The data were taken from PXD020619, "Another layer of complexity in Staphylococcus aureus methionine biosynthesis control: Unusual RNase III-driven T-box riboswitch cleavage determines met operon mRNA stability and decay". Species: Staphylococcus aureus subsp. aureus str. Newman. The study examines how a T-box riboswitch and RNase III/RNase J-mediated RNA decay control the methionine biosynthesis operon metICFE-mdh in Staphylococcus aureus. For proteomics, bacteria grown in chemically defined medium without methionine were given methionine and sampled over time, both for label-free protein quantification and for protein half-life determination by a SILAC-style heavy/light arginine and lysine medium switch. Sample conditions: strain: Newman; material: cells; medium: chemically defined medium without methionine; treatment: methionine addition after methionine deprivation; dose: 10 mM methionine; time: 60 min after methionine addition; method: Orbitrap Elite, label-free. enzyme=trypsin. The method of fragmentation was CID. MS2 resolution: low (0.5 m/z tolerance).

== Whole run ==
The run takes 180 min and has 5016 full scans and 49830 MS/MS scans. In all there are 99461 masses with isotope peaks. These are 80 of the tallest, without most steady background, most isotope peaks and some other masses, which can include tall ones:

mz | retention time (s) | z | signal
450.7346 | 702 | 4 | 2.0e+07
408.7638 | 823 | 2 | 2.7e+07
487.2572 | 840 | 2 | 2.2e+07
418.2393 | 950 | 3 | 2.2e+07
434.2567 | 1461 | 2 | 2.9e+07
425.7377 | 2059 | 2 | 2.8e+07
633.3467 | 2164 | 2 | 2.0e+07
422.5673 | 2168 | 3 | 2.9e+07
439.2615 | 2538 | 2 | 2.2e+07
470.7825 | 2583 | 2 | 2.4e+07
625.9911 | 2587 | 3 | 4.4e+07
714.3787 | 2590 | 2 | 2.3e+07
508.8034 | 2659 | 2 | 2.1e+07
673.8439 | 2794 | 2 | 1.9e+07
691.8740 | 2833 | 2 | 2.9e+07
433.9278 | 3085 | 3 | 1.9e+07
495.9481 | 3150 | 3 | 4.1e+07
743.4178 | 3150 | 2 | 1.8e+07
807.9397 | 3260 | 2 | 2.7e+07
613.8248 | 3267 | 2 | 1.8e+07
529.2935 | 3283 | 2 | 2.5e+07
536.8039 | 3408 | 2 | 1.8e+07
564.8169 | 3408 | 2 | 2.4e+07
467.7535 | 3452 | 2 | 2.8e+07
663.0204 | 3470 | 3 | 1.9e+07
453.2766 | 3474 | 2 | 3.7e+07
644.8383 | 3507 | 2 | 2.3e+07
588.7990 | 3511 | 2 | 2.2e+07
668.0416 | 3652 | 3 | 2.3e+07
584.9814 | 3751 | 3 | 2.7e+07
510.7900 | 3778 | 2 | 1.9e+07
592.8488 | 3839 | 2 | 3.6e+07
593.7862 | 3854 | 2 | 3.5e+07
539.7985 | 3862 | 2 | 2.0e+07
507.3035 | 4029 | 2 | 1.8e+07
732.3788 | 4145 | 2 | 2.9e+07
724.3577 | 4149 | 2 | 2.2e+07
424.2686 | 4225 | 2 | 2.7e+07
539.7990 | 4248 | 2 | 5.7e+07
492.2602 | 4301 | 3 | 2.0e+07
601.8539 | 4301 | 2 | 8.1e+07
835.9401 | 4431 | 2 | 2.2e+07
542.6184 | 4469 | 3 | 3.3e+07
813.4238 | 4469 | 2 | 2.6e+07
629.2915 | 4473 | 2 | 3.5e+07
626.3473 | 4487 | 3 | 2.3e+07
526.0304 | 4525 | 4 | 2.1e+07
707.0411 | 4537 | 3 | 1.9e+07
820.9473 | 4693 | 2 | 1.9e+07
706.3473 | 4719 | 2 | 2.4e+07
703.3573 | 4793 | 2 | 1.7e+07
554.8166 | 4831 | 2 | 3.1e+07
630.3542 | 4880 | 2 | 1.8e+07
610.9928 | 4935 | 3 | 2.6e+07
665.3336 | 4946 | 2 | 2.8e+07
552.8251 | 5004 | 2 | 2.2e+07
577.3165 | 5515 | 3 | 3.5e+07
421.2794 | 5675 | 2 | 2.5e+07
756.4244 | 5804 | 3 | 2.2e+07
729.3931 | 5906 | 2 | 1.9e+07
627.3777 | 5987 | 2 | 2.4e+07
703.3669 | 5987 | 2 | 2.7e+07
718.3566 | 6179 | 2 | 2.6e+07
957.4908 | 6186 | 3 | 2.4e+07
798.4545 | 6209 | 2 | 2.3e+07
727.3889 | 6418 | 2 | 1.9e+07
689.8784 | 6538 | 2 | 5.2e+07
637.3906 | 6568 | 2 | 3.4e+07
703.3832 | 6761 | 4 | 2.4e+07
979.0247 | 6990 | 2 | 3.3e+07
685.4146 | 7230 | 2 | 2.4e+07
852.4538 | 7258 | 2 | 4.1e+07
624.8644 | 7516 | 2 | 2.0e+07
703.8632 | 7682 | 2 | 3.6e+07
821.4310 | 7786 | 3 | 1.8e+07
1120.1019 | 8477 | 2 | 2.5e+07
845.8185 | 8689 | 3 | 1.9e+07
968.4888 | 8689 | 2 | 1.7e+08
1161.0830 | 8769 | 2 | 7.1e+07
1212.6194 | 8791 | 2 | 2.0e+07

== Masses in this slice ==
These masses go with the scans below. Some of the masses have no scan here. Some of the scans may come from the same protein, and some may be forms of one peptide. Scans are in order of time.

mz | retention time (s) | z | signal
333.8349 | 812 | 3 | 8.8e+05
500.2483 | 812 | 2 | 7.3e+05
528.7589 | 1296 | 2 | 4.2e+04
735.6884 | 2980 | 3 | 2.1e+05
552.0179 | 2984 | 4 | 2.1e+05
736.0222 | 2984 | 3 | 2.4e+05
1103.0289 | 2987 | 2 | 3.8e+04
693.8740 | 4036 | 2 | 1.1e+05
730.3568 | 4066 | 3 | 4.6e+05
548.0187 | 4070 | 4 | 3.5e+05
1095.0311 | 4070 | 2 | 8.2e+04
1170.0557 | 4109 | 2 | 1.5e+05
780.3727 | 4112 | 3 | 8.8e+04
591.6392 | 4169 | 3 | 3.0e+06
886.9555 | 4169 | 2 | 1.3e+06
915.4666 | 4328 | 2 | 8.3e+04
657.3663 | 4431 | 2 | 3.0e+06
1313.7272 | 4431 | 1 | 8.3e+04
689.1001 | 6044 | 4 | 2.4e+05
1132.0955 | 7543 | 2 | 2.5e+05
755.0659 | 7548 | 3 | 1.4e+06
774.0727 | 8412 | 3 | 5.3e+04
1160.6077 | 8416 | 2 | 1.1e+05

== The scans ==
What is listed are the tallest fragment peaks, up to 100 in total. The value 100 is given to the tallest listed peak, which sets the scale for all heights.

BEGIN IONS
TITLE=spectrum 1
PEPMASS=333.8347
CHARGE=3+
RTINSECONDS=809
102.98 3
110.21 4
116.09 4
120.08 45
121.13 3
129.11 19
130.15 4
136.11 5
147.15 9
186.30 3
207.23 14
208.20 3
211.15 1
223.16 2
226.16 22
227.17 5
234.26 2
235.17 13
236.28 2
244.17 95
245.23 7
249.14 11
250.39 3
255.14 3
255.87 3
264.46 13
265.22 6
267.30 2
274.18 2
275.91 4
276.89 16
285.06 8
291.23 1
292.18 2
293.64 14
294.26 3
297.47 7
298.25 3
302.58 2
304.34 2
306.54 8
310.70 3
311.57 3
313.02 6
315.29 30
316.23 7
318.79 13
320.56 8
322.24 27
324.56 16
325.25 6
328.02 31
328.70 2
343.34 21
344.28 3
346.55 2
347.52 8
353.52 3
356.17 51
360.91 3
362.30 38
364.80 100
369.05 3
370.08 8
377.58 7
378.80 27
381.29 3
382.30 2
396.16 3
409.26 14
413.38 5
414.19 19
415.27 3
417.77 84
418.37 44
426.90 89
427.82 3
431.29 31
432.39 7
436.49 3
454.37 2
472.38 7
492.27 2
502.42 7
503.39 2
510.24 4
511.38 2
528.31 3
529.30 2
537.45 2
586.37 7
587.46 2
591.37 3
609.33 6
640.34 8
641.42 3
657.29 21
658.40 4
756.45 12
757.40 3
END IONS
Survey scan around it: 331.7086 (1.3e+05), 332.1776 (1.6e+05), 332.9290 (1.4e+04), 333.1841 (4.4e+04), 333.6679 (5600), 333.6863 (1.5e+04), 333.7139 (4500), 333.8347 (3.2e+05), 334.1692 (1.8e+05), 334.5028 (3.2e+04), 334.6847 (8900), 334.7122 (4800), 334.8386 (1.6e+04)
Rank 1: FEHNEVPK - 0.99
From: ATP synthase subunit beta (atpD, A6QIU7)
Explained peaks: [(120.08, "Imm-F"), (129.11, "y1-H2O"), (147.15, "y1"), (226.16, "y2-H2O"), (244.17, "y2"), (249.14, "a2"), (264.46, "b4²⁺"), (293.64, "y5²⁺"), (325.25, "y3-H2O"), (328.02, "parent-H2O³⁺"), (343.34, "y3"), (362.30, "y6²⁺"), (378.80, "b6²⁺"), (396.16, "b3-H2O"), (414.19, "b3"), (415.27, "b3 13C"), (426.90, "y7²⁺"), (472.38, "y4"), (528.31, "b4"), (586.37, "y5"), (587.46, "y5 13C"), (657.29, "b5"), (658.40, "b5 13C"), (756.45, "b6"), (757.40, "b6 13C")]

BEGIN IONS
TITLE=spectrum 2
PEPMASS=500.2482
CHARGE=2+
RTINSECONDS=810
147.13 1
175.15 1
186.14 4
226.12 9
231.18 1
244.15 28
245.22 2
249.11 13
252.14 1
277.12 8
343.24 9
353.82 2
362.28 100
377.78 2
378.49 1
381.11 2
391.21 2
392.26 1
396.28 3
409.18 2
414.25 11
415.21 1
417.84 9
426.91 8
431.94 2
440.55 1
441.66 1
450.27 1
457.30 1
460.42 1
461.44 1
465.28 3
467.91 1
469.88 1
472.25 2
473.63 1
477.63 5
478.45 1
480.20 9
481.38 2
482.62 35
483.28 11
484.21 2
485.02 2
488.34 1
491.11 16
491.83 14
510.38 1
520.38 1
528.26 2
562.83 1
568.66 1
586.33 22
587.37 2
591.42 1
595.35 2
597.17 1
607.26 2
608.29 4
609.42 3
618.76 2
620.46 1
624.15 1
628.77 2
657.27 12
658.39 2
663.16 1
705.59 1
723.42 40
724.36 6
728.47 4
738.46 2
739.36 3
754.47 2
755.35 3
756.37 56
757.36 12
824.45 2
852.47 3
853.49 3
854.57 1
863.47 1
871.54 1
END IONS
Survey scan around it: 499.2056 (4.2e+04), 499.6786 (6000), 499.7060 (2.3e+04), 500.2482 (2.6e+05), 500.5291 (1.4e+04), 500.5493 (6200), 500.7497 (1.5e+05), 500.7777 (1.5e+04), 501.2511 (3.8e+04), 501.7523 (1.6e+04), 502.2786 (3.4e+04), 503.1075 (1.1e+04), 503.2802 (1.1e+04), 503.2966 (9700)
Same neutral mass as scan 1, in a different charge state and at about the same time. The peaks in common include scan 1's b5, b6, y2, y3, y4, y5, y6²⁺ and y7²⁺.
Rank 1: FEHNEVPK - 0.99
From: ATP synthase subunit beta (atpD, A6QIU7)
Explained peaks: [(226.12, "y2-H2O"), (244.15, "y2"), (249.11, "a2"), (277.12, "b2"), (343.24, "y3"), (362.28, "y6²⁺"), (396.28, "b3-H2O"), (414.25, "b3"), (415.21, "b3 13C"), (417.84, "y7-H2O²⁺"), (426.91, "y7²⁺"), (472.25, "y4"), (491.11, "parent-H2O²⁺"), (528.26, "b4"), (586.33, "y5"), (587.37, "y5 13C"), (657.27, "b5"), (658.39, "b5 13C"), (723.42, "y6"), (724.36, "y6 13C"), (738.46, "b6-H2O"), (739.36, "b6-NH3"), (756.37, "b6"), (757.36, "b6 13C"), (852.47, "y7"), (853.49, "b7"), (854.57, "b7 13C")]

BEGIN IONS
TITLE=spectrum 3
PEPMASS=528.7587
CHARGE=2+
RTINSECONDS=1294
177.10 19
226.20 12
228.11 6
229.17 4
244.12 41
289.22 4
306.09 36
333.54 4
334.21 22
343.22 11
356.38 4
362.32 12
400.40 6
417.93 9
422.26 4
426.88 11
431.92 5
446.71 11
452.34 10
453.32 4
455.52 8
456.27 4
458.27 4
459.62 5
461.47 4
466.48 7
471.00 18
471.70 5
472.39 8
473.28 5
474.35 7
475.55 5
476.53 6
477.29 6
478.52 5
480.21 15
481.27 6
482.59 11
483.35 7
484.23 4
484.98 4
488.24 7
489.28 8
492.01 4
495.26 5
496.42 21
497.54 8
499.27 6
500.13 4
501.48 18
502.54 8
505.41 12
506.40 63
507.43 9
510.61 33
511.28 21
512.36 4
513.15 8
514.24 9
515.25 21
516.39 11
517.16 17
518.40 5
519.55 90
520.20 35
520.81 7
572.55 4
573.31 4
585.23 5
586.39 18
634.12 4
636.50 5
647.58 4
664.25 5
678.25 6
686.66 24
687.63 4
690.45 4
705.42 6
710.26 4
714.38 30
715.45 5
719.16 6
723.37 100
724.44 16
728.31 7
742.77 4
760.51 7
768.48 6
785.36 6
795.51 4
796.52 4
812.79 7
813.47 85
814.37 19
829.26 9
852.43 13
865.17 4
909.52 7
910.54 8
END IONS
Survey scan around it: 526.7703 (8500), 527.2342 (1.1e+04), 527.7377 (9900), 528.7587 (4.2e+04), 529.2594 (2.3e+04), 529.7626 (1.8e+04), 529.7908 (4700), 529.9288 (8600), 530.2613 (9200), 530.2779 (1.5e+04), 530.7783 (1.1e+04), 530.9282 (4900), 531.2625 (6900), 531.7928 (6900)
Against scan 1, the neutral mass is about 57.02 Da heavier. Recurring here: that scan's y2, y3, y4, y5, y6²⁺ and y7²⁺. Moved by the same mass: that scan's b3 to 471.00, b4 to 585.23, b5 to 714.38, b6 to 813.47.
Rank 1: (cam)-FEHNEVPK - 0.85; or another sequence or form - 0.15
From: ATP synthase subunit beta (atpD, A6QIU7)
Explained peaks: [(177.10, "a1"), (226.20, "y2-H2O"), (244.12, "y2"), (306.09, "a2"), (334.21, "b2"), (343.22, "y3"), (362.32, "y6²⁺"), (426.88, "y7²⁺"), (471.00, "b3"), (472.39, "y4"), (519.55, "parent-H2O²⁺"), (585.23, "b4"), (586.39, "y5"), (705.42, "y6-H2O"), (714.38, "b5"), (715.45, "b5 13C"), (723.37, "y6"), (724.44, "y6 13C"), (813.47, "b6"), (814.37, "b6 13C"), (852.43, "y7"), (910.54, "b7")]

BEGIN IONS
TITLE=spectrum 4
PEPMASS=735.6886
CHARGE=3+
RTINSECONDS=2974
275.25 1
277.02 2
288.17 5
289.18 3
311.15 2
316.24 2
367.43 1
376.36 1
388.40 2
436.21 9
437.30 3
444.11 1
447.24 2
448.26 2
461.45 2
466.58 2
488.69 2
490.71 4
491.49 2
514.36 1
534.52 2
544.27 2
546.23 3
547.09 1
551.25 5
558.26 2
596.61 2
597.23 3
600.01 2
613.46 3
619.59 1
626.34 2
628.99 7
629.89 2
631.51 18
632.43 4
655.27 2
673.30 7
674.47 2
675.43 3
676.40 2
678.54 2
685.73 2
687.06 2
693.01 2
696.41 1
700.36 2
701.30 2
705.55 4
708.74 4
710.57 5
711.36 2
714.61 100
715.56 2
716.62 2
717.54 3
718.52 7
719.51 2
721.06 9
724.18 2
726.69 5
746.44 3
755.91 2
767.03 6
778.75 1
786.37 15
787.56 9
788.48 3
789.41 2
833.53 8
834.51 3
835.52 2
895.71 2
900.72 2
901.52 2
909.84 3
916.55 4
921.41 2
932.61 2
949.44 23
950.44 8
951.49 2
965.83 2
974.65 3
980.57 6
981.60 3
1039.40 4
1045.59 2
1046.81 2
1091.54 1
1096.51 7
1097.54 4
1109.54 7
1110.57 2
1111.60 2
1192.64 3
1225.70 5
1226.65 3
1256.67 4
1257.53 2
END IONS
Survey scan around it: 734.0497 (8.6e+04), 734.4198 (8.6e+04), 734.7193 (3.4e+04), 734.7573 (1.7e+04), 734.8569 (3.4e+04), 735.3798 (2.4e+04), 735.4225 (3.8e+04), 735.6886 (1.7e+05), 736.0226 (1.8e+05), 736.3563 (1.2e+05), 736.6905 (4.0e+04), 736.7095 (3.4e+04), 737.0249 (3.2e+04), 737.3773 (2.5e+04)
Rank 1: TREGNDLYFEM(ox)SDSGVIKK - 0.99
From: ATP synthase subunit beta (atpD, A6QIU7)
Explained peaks: [(316.24, "y6²⁺"), (388.40, "y3"), (490.71, "y9²⁺"), (628.99, "y11²⁺"), (631.51, "y6"), (632.43, "y6 13C"), (673.30, "b6"), (674.47, "b6 13C"), (710.57, "y12²⁺"), (746.44, "y7"), (767.03, "y13²⁺"), (786.37, "b7"), (787.56, "b7 13C"), (833.53, "y8"), (834.51, "y8 13C"), (949.44, "b8"), (950.44, "b8 13C"), (974.65, "y17²⁺"), (980.57, "y9"), (981.60, "y9 13C"), (1096.51, "b9"), (1097.54, "b9 13C"), (1109.54, "y10"), (1110.57, "y10 13C"), (1225.70, "b10"), (1226.65, "b10 13C"), (1256.67, "y11"), (1257.53, "y11 13C")]

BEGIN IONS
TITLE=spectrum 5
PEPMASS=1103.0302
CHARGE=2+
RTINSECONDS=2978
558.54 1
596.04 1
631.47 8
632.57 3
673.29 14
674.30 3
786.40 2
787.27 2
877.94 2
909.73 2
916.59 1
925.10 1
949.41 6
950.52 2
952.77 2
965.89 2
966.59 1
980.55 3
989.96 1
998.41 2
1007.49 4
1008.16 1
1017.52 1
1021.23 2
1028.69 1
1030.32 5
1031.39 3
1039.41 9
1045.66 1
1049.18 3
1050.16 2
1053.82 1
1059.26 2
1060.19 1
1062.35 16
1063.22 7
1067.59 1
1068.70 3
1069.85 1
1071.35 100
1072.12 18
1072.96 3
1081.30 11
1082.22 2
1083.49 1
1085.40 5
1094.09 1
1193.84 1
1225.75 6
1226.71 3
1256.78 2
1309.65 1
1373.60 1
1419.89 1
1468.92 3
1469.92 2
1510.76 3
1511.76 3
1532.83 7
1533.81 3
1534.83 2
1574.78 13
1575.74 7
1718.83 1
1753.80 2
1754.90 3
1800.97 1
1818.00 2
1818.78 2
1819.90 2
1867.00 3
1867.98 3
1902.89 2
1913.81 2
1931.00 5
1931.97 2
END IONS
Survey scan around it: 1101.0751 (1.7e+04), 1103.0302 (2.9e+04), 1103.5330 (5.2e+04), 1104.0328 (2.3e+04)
Same neutral mass as scan 4, at another charge and at about the same time. Recurring here: scan 4's b6, b8, b10, y6 and y9.
Rank 1: TREGNDLYFEM(ox)SDSGVIKK - 0.99
From: ATP synthase subunit beta (atpD, A6QIU7)
Explained peaks: [(631.47, "y6"), (632.57, "y6 13C"), (673.29, "b6"), (674.30, "b6 13C"), (949.41, "b8"), (950.52, "b8 13C"), (980.55, "y9"), (1068.70, "a9"), (1225.75, "b10"), (1226.71, "b10 13C"), (1532.83, "y13"), (1533.81, "y13 13C"), (1574.78, "b13"), (1575.74, "b13 13C"), (1818.00, "b16")]

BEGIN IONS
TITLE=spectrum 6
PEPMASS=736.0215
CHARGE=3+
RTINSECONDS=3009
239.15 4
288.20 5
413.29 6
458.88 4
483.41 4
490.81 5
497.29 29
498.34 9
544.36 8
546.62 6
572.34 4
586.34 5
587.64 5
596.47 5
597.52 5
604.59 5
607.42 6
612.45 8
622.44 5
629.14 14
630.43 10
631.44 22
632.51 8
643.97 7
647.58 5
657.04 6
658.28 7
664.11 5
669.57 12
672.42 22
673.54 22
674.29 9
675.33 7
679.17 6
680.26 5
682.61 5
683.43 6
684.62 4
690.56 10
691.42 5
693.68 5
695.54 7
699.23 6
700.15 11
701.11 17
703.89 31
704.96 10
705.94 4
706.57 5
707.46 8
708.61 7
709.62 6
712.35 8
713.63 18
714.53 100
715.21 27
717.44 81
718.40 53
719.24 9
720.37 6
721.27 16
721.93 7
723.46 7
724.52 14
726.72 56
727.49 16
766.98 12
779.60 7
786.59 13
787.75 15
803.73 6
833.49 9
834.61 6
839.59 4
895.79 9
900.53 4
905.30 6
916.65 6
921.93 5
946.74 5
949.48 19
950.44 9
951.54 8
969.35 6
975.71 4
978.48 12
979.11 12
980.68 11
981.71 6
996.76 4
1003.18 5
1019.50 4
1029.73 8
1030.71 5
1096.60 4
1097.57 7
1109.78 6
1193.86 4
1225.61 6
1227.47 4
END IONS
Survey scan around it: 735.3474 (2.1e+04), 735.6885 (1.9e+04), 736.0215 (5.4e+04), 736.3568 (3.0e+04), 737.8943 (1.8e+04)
Rank 1: TREGNDLYFEM(ox)SDSGVIKK selected as M+1 - 0.99
From: ATP synthase subunit beta (atpD, A6QIU7)
Explained peaks: [(544.36, "y5 or y14-H2O³⁺"), (629.14, "y11²⁺"), (631.44, "y6"), (632.51, "y6 13C"), (766.98, "y13²⁺"), (786.59, "b7"), (833.49, "y8"), (834.61, "y8 13C"), (949.48, "b8"), (950.44, "b8 13C"), (980.68, "y9"), (981.71, "y9 13C"), (1096.60, "b9"), (1109.78, "y10"), (1225.61, "b10")]

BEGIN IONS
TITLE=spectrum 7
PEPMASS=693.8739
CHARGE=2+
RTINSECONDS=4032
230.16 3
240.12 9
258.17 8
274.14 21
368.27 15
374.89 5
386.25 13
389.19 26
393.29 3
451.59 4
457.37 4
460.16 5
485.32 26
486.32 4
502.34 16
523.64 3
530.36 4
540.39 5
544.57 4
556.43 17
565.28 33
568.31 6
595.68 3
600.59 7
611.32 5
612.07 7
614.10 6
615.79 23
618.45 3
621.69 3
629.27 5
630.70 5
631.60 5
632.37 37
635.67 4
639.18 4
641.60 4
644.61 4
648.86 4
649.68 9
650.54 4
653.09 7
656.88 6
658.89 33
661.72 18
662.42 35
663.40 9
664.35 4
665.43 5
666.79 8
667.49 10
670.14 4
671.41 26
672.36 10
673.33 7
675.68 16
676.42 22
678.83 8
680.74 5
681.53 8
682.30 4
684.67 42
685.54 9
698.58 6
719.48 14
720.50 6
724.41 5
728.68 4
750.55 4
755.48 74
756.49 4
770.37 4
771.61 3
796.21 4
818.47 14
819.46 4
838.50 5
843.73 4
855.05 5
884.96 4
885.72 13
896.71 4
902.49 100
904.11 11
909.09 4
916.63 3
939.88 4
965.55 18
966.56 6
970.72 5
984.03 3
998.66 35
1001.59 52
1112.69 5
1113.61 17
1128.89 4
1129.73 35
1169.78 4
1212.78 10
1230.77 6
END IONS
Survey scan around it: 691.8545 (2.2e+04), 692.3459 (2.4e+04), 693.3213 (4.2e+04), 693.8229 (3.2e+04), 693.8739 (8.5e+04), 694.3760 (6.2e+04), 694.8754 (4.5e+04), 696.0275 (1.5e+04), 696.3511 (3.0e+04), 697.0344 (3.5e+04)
Rank 1: (cam)-VTQVM(ox)GPVIDVR - 0.90
From: ATP synthase subunit beta (atpD, A6QIU7)
Explained peaks: [(230.16, "a2"), (240.12, "b2-H2O"), (258.17, "b2"), (274.14, "y2"), (368.27, "b3-H2O"), (386.25, "b3"), (389.19, "y3"), (457.37, "a4"), (485.32, "b4"), (486.32, "b4 13C"), (502.34, "y4"), (556.43, "y10-H2O²⁺"), (565.28, "y10²⁺"), (615.79, "y11²⁺"), (632.37, "b5"), (671.41, "b6-H2O"), (681.53, "y6-NH3"), (684.67, "parent-H2O²⁺"), (755.48, "y7"), (756.49, "y7 13C"), (902.49, "y8"), (998.66, "b9"), (1001.59, "y9"), (1112.69, "y10-NH3"), (1113.61, "b10"), (1129.73, "y10"), (1212.78, "b11"), (1230.77, "y11")]

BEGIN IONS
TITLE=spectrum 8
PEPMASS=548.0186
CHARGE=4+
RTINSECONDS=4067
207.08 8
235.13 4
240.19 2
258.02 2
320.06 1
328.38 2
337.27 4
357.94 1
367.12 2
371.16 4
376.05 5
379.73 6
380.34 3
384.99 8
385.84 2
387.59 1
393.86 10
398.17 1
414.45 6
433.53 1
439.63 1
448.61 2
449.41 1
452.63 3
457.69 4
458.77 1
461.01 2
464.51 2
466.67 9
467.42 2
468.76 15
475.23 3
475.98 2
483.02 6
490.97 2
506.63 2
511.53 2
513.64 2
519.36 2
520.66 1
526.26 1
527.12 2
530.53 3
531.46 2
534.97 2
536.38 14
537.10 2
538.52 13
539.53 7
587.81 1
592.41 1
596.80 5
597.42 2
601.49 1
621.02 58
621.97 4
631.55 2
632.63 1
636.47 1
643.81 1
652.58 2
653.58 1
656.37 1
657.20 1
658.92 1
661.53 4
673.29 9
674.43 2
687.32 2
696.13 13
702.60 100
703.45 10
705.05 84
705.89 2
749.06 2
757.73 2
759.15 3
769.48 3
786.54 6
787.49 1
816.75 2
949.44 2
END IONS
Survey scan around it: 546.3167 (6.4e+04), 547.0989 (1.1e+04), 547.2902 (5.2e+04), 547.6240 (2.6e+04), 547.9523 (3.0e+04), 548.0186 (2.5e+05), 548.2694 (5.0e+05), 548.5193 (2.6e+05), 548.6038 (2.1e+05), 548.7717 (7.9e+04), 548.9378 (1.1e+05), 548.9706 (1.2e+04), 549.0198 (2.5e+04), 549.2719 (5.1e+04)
Relative to scan 4, this peptide measures about 16.00 Da lighter. Recurring here: that scan's b6, b7 and b8. Shifted by that mass, divided by the ion's charge: that scan's y9²⁺ to 483.02, y11²⁺ to 621.02, y12²⁺ to 702.60, y13²⁺ to 759.15.
Rank 1: TREGNDLYFEMSDSGVIKK - 0.90
From: ATP synthase subunit beta (atpD, A6QIU7)
Explained peaks: [(337.27, "b6²⁺"), (393.86, "b7²⁺"), (468.76, "y12³⁺"), (475.23, "b8²⁺"), (483.02, "y9²⁺"), (538.52, "y10-H2O²⁺"), (621.02, "y11²⁺"), (673.29, "b6"), (674.43, "b6 13C"), (702.60, "y12²⁺"), (759.15, "y13²⁺"), (786.54, "b7"), (787.49, "b7 13C"), (949.44, "b8")]

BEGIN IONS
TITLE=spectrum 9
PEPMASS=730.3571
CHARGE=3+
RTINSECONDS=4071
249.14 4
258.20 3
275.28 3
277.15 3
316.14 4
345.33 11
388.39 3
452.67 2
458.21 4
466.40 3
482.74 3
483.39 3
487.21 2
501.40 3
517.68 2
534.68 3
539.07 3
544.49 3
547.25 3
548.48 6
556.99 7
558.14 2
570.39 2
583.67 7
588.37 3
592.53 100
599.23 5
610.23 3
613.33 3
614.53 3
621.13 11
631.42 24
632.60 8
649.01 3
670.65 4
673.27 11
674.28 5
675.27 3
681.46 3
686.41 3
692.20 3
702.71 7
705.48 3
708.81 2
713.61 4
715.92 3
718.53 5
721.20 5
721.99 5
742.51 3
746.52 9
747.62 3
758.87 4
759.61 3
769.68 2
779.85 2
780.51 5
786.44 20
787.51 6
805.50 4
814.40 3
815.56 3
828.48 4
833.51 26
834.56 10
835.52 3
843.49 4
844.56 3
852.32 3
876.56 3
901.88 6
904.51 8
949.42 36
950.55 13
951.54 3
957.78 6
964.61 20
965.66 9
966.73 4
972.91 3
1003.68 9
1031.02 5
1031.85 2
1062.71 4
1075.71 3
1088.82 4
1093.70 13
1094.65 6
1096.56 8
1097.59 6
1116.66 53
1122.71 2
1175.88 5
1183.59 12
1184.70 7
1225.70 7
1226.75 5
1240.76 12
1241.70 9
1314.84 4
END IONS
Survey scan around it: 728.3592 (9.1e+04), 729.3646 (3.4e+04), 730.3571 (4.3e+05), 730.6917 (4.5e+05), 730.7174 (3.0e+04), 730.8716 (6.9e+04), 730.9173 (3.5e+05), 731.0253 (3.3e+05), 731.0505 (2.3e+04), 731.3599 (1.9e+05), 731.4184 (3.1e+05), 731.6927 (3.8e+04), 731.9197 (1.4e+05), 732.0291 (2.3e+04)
Same neutral mass as scan 8, in a different charge state and at about the same time. Shared peaks include that scan's b6, b7, b8 and y11²⁺.
Rank 1: TREGNDLYFEMSDSGVIKK - 0.99
From: ATP synthase subunit beta (atpD, A6QIU7)
Explained peaks: [(275.28, "y2"), (388.39, "y3"), (544.49, "y5"), (621.13, "y11²⁺"), (631.42, "y6"), (632.60, "y6 13C"), (673.27, "b6"), (674.28, "b6 13C"), (746.52, "y7"), (747.62, "y7 13C"), (786.44, "b7"), (787.51, "b7 13C"), (833.51, "y8"), (834.56, "y8 13C"), (949.42, "b8"), (950.55, "b8 13C"), (964.61, "y9"), (965.66, "y9 13C"), (1093.70, "y10"), (1094.65, "y10 13C"), (1096.56, "b9"), (1097.59, "b9 13C"), (1225.70, "b10"), (1226.75, "b10 13C"), (1240.76, "y11"), (1241.70, "y11 13C")]

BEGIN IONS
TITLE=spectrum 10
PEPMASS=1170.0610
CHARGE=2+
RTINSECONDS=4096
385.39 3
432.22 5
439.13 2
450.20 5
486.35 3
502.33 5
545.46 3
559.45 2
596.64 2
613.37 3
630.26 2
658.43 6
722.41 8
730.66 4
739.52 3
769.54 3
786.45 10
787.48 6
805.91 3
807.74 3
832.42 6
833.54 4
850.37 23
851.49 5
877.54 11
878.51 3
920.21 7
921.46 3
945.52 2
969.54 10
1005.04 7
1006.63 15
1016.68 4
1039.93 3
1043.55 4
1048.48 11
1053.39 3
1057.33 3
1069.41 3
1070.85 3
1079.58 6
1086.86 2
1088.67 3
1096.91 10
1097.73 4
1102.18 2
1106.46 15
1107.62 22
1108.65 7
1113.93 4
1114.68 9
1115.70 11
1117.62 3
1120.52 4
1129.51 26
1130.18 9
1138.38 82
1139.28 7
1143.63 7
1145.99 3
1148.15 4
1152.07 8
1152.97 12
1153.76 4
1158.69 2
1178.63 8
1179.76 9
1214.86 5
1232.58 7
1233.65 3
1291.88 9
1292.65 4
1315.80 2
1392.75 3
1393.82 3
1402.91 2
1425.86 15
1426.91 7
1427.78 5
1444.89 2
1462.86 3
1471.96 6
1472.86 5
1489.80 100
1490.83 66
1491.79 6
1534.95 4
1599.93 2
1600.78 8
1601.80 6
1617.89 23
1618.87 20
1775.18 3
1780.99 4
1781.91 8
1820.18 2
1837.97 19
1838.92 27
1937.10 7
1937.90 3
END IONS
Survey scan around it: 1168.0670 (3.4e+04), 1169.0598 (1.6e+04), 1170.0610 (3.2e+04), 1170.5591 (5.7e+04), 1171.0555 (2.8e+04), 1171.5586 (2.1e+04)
Rank 1: M(ox)PSAVGYQPTLATEM(ox)GQLQER - 0.90
From: ATP synthase subunit beta (atpD, A6QIU7)
Explained peaks: [(385.39, "b4-H2O"), (432.22, "y3"), (502.33, "b5"), (545.46, "y4"), (559.45, "b6"), (722.41, "b7"), (832.42, "b8-H2O"), (850.37, "b8"), (851.49, "b8 13C"), (877.54, "y7"), (878.51, "y7 13C"), (1006.63, "y8"), (1048.48, "b10"), (1096.91, "y20²⁺"), (1107.62, "y9"), (1108.65, "y9 13C"), (1143.63, "b11-H2O"), (1178.63, "y10"), (1232.58, "b12"), (1233.65, "b12 13C"), (1291.88, "y11"), (1315.80, "b13-H2O"), (1392.75, "y12"), (1393.82, "y12 13C"), (1462.86, "b14"), (1489.80, "y13"), (1490.83, "y13 13C"), (1599.93, "y14-H2O"), (1600.78, "y14-NH3"), (1601.80, "y14-NH3 13C"), (1617.89, "y14"), (1618.87, "y14 13C"), (1780.99, "y15"), (1837.97, "y16"), (1937.10, "y17")]

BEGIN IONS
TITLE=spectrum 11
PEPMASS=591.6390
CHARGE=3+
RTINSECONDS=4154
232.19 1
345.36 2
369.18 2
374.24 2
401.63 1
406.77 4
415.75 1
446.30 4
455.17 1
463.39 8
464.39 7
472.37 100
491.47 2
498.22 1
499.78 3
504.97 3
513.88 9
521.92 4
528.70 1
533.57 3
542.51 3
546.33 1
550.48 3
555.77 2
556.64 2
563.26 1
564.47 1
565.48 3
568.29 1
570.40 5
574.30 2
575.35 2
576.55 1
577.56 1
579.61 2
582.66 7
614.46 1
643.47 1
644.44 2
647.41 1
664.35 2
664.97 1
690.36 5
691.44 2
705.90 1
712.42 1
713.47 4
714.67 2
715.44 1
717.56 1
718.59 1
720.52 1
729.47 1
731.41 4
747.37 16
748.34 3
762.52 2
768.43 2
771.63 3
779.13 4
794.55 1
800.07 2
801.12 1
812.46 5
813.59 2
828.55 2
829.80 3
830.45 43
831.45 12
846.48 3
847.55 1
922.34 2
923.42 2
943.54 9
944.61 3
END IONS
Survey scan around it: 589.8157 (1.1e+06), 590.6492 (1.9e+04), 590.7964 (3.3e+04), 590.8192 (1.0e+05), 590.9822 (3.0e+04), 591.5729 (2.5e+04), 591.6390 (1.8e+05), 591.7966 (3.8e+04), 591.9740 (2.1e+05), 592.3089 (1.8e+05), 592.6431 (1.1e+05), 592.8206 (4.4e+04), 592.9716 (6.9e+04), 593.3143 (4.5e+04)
Rank 1: DTGKEISVPVGDETLGR - 0.99
From: ATP synthase subunit beta (atpD, A6QIU7)
Explained peaks: [(406.77, "b8-H2O²⁺"), (446.30, "y4"), (472.37, "y9²⁺"), (513.88, "b10²⁺"), (521.92, "y10²⁺"), (542.51, "b11²⁺"), (565.48, "y11²⁺"), (690.36, "y6"), (691.44, "y6 13C"), (731.41, "b7"), (747.37, "y7"), (748.34, "y7 13C"), (771.63, "b15²⁺"), (779.13, "y15²⁺"), (800.07, "b16²⁺"), (812.46, "b8-H2O"), (813.59, "b8-H2O 13C"), (830.45, "b8"), (831.45, "b8 13C"), (846.48, "y8"), (847.55, "y8 13C"), (943.54, "y9"), (944.61, "y9 13C")]

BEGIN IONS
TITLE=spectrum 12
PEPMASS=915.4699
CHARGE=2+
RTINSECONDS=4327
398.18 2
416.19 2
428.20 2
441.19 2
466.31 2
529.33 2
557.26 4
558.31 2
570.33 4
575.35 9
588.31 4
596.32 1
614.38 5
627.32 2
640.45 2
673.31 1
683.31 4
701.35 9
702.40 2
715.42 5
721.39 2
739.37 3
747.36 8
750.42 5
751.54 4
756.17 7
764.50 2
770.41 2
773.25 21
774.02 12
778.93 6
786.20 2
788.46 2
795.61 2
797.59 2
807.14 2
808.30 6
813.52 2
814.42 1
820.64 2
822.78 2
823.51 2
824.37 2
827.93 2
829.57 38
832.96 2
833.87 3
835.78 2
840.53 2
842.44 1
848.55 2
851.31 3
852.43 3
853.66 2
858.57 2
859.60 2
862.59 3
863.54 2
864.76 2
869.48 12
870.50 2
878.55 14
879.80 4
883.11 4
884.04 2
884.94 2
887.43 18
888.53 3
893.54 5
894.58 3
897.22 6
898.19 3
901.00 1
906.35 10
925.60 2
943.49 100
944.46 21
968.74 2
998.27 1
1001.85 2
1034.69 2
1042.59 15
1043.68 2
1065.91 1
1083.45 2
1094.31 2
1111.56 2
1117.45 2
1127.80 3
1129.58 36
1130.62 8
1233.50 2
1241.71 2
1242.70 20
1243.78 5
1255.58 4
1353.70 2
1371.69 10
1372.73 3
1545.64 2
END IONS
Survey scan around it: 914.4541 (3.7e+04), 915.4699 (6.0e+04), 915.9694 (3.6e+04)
Compared with scan 11, the neutral mass is about 57.03 Da heavier. Shared peaks include scan 11's y7, y9 and y15²⁺. Moved by the same mass: scan 11's b7 to 788.46, b8 to 887.43.
Rank 1: (cam)-DTGKEISVPVGDETLGR - 0.65; or D(cam)TGKEISVPVGDETLGR - 0.10; or another sequence or form - 0.25
Same sequence; the site is what is uncertain.
From: ATP synthase subunit beta (atpD, A6QIU7), if the peptide is right
Explained peaks (first sequence): [(557.26, "y5-H2O"), (570.33, "b5-H2O"), (575.35, "y5"), (588.31, "b5"), (683.31, "b6-H2O"), (701.35, "b6"), (702.40, "b6 13C"), (747.36, "y7"), (750.42, "y14²⁺"), (778.93, "y15²⁺"), (788.46, "b7"), (829.57, "y16²⁺"), (869.48, "b8-H2O"), (887.43, "b8"), (888.53, "b8 13C"), (906.35, "parent-H2O²⁺"), (943.49, "y9"), (944.46, "y9 13C"), (1042.59, "y10"), (1043.68, "y10 13C"), (1111.56, "y11-H2O"), (1129.58, "y11"), (1130.62, "y11 13C"), (1242.70, "y12"), (1243.78, "y12 13C"), (1255.58, "b12"), (1371.69, "y13"), (1372.73, "y13 13C")]

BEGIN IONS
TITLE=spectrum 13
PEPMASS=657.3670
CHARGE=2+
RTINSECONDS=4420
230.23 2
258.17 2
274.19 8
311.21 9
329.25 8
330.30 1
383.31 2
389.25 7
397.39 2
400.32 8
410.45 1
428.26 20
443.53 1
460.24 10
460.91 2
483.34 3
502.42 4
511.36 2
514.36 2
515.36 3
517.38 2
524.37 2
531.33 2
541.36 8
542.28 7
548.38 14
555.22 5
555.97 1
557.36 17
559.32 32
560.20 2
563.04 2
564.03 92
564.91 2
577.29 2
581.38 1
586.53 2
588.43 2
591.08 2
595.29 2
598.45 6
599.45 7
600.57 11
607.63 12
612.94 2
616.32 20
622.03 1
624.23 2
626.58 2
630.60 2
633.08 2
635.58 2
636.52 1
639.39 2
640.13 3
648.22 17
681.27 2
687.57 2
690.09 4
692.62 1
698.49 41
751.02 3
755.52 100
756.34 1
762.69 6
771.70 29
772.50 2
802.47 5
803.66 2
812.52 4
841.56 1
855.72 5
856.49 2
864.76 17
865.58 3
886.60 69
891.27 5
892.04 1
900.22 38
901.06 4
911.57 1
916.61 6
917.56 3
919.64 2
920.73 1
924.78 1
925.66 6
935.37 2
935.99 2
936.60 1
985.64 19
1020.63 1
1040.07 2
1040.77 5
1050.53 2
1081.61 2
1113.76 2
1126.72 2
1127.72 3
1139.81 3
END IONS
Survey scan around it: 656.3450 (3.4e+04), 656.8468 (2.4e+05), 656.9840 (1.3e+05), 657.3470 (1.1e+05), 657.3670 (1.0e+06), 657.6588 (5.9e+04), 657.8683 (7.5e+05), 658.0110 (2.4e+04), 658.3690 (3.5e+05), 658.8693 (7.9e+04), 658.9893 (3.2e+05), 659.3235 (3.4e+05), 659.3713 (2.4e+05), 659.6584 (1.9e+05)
Relative to scan 7, the neutral mass is about 73.01 Da lighter. The peaks in common include scan 7's y2, y3, y4 and y7. Moved by the same mass: that scan's b5 to 559.32, b9 to 925.66.
Rank 1: VTQVMGPVIDVR - 0.99
From: ATP synthase subunit beta (atpD, A6QIU7)
Explained peaks: [(274.19, "y2"), (311.21, "b3-H2O"), (329.25, "b3"), (389.25, "y3"), (400.32, "a4"), (428.26, "b4"), (502.42, "y4"), (531.33, "a5"), (541.36, "b5-H2O"), (548.38, "y10-H2O²⁺"), (557.36, "y10²⁺"), (559.32, "b5"), (560.20, "b5 13C"), (598.45, "b6-H2O"), (616.32, "b6"), (648.22, "parent-H2O²⁺"), (698.49, "y6"), (755.52, "y7"), (756.34, "y7 13C"), (812.52, "b8"), (886.60, "y8"), (925.66, "b9"), (985.64, "y9")]

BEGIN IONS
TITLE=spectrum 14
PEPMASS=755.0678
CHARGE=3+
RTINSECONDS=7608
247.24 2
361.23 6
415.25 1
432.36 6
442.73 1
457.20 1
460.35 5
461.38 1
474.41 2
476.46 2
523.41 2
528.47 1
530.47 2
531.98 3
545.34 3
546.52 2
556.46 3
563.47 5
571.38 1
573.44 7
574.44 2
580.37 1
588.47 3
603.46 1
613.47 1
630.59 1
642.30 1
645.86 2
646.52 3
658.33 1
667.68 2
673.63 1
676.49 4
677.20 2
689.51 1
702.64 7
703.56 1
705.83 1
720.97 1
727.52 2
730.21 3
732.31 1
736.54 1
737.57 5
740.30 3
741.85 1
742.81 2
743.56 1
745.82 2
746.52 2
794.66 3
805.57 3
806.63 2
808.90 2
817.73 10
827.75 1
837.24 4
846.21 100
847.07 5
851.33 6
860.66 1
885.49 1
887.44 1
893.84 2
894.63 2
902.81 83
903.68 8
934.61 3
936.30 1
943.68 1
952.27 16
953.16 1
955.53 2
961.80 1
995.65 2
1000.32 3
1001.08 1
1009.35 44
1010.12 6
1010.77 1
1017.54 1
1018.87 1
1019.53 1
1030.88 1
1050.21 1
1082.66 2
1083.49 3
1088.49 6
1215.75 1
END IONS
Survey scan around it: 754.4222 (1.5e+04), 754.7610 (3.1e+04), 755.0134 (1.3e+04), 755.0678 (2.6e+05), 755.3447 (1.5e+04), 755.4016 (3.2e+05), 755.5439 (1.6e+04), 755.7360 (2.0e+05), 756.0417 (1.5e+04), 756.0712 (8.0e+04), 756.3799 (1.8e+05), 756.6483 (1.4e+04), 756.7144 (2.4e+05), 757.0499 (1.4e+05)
Rank 1: VFNVLGETIDLKEEISDSVR - 0.99
From: ATP synthase subunit beta (atpD, A6QIU7)
Explained peaks: [(247.24, "b2"), (432.36, "a4"), (460.35, "b4"), (461.38, "b4 13C"), (531.98, "y9²⁺"), (556.46, "b5-NH3"), (563.47, "y5"), (573.44, "b5"), (574.44, "b5 13C"), (588.47, "y10²⁺"), (676.49, "y6"), (702.64, "y12²⁺"), (730.21, "b13²⁺"), (794.66, "b14²⁺"), (805.57, "y7"), (817.73, "y14²⁺"), (846.21, "y15²⁺"), (851.33, "b15²⁺"), (902.81, "y16²⁺"), (934.61, "y8"), (952.27, "y17²⁺ or b17²⁺"), (1009.35, "y18²⁺"), (1088.49, "b10")]

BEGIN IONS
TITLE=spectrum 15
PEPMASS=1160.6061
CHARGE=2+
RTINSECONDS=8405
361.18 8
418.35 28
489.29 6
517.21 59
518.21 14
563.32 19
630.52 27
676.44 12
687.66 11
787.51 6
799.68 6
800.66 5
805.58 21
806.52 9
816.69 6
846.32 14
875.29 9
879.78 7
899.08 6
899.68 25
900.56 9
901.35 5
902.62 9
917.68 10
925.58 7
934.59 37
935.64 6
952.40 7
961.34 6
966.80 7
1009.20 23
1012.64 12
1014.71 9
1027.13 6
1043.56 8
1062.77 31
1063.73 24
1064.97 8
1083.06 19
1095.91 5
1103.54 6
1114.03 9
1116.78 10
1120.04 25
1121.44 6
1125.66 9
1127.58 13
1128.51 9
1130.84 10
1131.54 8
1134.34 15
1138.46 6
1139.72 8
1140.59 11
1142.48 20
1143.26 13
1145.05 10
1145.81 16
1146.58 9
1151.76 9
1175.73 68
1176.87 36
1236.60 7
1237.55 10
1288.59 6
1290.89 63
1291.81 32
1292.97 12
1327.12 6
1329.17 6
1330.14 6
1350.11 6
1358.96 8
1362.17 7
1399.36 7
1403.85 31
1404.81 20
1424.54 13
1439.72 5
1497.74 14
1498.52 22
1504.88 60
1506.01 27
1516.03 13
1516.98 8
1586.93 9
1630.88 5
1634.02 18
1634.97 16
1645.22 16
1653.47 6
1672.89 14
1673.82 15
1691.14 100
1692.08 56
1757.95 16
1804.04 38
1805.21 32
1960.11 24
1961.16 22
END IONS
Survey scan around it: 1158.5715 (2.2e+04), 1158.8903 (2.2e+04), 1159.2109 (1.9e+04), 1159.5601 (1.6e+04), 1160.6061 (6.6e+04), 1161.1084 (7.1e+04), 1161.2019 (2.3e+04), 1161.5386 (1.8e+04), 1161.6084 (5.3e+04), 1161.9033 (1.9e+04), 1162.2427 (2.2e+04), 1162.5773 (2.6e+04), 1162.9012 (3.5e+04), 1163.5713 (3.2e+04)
Relative to scan 14, this peptide measures about 57.02 Da heavier. The peaks in common include scan 14's y5, y6, y7, y8, y15²⁺, y16²⁺ and y18²⁺. Moved by the same mass, divided by the ion's charge: scan 14's b4 to 517.21, b5 to 630.52, b10 to 1145.81, b15²⁺ to 879.78.
Rank 1: (cam)-VFNVLGETIDLKEEISDSVR - 0.85; or another sequence or form - 0.15
From: ATP synthase subunit beta (atpD, A6QIU7)
Explained peaks: [(418.35, "b3"), (489.29, "a4"), (517.21, "b4"), (518.21, "b4 13C"), (563.32, "y5"), (630.52, "b5"), (676.44, "y6"), (787.51, "y7-H2O"), (805.58, "y7"), (806.52, "y7 13C"), (816.69, "b7"), (846.32, "y15²⁺"), (879.78, "b15²⁺"), (899.68, "b8-H2O"), (902.62, "y16²⁺"), (917.68, "b8"), (934.59, "y8"), (935.64, "y8 13C"), (952.40, "y17²⁺"), (1009.20, "y18²⁺"), (1012.64, "b9-H2O"), (1062.77, "y9"), (1063.73, "y9 13C"), (1145.81, "b10"), (1151.76, "parent-H2O²⁺"), (1175.73, "y10"), (1176.87, "y10 13C"), (1290.89, "y11"), (1291.81, "y11 13C"), (1403.85, "y12"), (1404.81, "y12 13C"), (1504.88, "y13"), (1506.01, "y13 13C"), (1516.03, "b13"), (1516.98, "b13 13C"), (1634.02, "y14"), (1634.97, "y14 13C"), (1691.14, "y15"), (1692.08, "y15 13C"), (1757.95, "b15"), (1804.04, "y16"), (1805.21, "y16 13C"), (1960.11, "b17"), (1961.16, "b17 13C")]

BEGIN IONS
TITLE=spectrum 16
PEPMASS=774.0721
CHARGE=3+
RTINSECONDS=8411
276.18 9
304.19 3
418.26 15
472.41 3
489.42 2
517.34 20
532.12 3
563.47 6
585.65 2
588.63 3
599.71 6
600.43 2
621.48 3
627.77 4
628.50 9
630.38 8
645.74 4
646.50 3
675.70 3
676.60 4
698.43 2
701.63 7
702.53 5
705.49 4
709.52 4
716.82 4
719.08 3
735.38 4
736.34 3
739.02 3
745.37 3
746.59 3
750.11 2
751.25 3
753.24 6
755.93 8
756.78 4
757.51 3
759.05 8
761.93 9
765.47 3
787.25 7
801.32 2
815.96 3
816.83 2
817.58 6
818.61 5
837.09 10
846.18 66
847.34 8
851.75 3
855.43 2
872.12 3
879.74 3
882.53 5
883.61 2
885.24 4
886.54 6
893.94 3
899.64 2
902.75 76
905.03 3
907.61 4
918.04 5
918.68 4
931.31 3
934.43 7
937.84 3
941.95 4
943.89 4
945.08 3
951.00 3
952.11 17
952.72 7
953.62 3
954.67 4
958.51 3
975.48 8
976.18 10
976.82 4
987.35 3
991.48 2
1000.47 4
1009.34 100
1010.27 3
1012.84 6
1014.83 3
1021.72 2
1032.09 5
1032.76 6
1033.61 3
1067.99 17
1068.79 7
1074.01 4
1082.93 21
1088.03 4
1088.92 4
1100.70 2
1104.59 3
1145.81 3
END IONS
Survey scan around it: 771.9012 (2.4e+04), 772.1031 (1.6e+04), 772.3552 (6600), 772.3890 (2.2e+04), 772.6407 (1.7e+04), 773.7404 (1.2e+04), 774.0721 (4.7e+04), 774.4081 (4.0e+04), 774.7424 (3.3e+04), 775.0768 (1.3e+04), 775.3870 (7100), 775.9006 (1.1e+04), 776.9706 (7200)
The same neutral mass as scan 15, in a different charge state and at about the same time. The peaks in common include scan 15's b3, b4, b5, y8, y15²⁺, y16²⁺, y17²⁺ and y18²⁺.
Rank 1: (cam)-VFNVLGETIDLKEEISDSVR - 0.85; or another sequence or form - 0.15
From: ATP synthase subunit beta (atpD, A6QIU7)
Explained peaks: [(276.18, "a2"), (304.19, "b2"), (418.26, "b3"), (517.34, "b4"), (630.38, "b5"), (837.09, "y15-H2O²⁺"), (846.18, "y15²⁺"), (902.75, "y16²⁺"), (934.43, "y8"), (952.11, "y17²⁺"), (1009.34, "y18²⁺"), (1082.93, "y19²⁺")]

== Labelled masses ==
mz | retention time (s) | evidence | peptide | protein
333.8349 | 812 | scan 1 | FEHNEVPK | atpD
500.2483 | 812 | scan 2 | FEHNEVPK | atpD
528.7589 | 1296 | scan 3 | (cam)-FEHNEVPK | atpD
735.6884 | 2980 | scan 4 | TREGNDLYFEM(ox)SDSGVIKK | atpD
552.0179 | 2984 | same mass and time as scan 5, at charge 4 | TREGNDLYFEM(ox)SDSGVIKK | atpD
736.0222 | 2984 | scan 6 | TREGNDLYFEM(ox)SDSGVIKK selected as M+1 | atpD
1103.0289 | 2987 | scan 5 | TREGNDLYFEM(ox)SDSGVIKK | atpD
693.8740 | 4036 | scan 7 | (cam)-VTQVM(ox)GPVIDVR | atpD
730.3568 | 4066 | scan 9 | TREGNDLYFEMSDSGVIKK | atpD
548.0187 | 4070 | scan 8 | TREGNDLYFEMSDSGVIKK | atpD
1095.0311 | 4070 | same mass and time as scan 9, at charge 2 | TREGNDLYFEMSDSGVIKK | atpD
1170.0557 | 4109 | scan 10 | M(ox)PSAVGYQPTLATEM(ox)GQLQER | atpD
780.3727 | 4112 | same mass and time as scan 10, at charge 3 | M(ox)PSAVGYQPTLATEM(ox)GQLQER | atpD
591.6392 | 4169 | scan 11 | DTGKEISVPVGDETLGR | atpD
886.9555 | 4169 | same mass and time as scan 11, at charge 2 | DTGKEISVPVGDETLGR | atpD
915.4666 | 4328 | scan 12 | (cam)-DTGKEISVPVGDETLGR (uncertain) | atpD, if the peptide is right
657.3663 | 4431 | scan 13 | VTQVMGPVIDVR | atpD
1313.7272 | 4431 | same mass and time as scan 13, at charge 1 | VTQVMGPVIDVR | atpD
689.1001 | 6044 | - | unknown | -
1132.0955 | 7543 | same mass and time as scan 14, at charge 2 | VFNVLGETIDLKEEISDSVR | atpD
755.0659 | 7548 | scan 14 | VFNVLGETIDLKEEISDSVR | atpD
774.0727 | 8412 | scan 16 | (cam)-VFNVLGETIDLKEEISDSVR | atpD
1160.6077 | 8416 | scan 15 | (cam)-VFNVLGETIDLKEEISDSVR | atpD

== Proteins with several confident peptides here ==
- Scans 1, 2, 3, 4, 5, 6, 7, 8, 9, 10, 11, 13, 14, 15 and 16: 6 peptides of ATP synthase subunit beta (atpD, A6QIU7). These scans cover residues 6-25, 75-111, 189-207 and 268-288 of its 470 residues. Scan 12 may belong here too.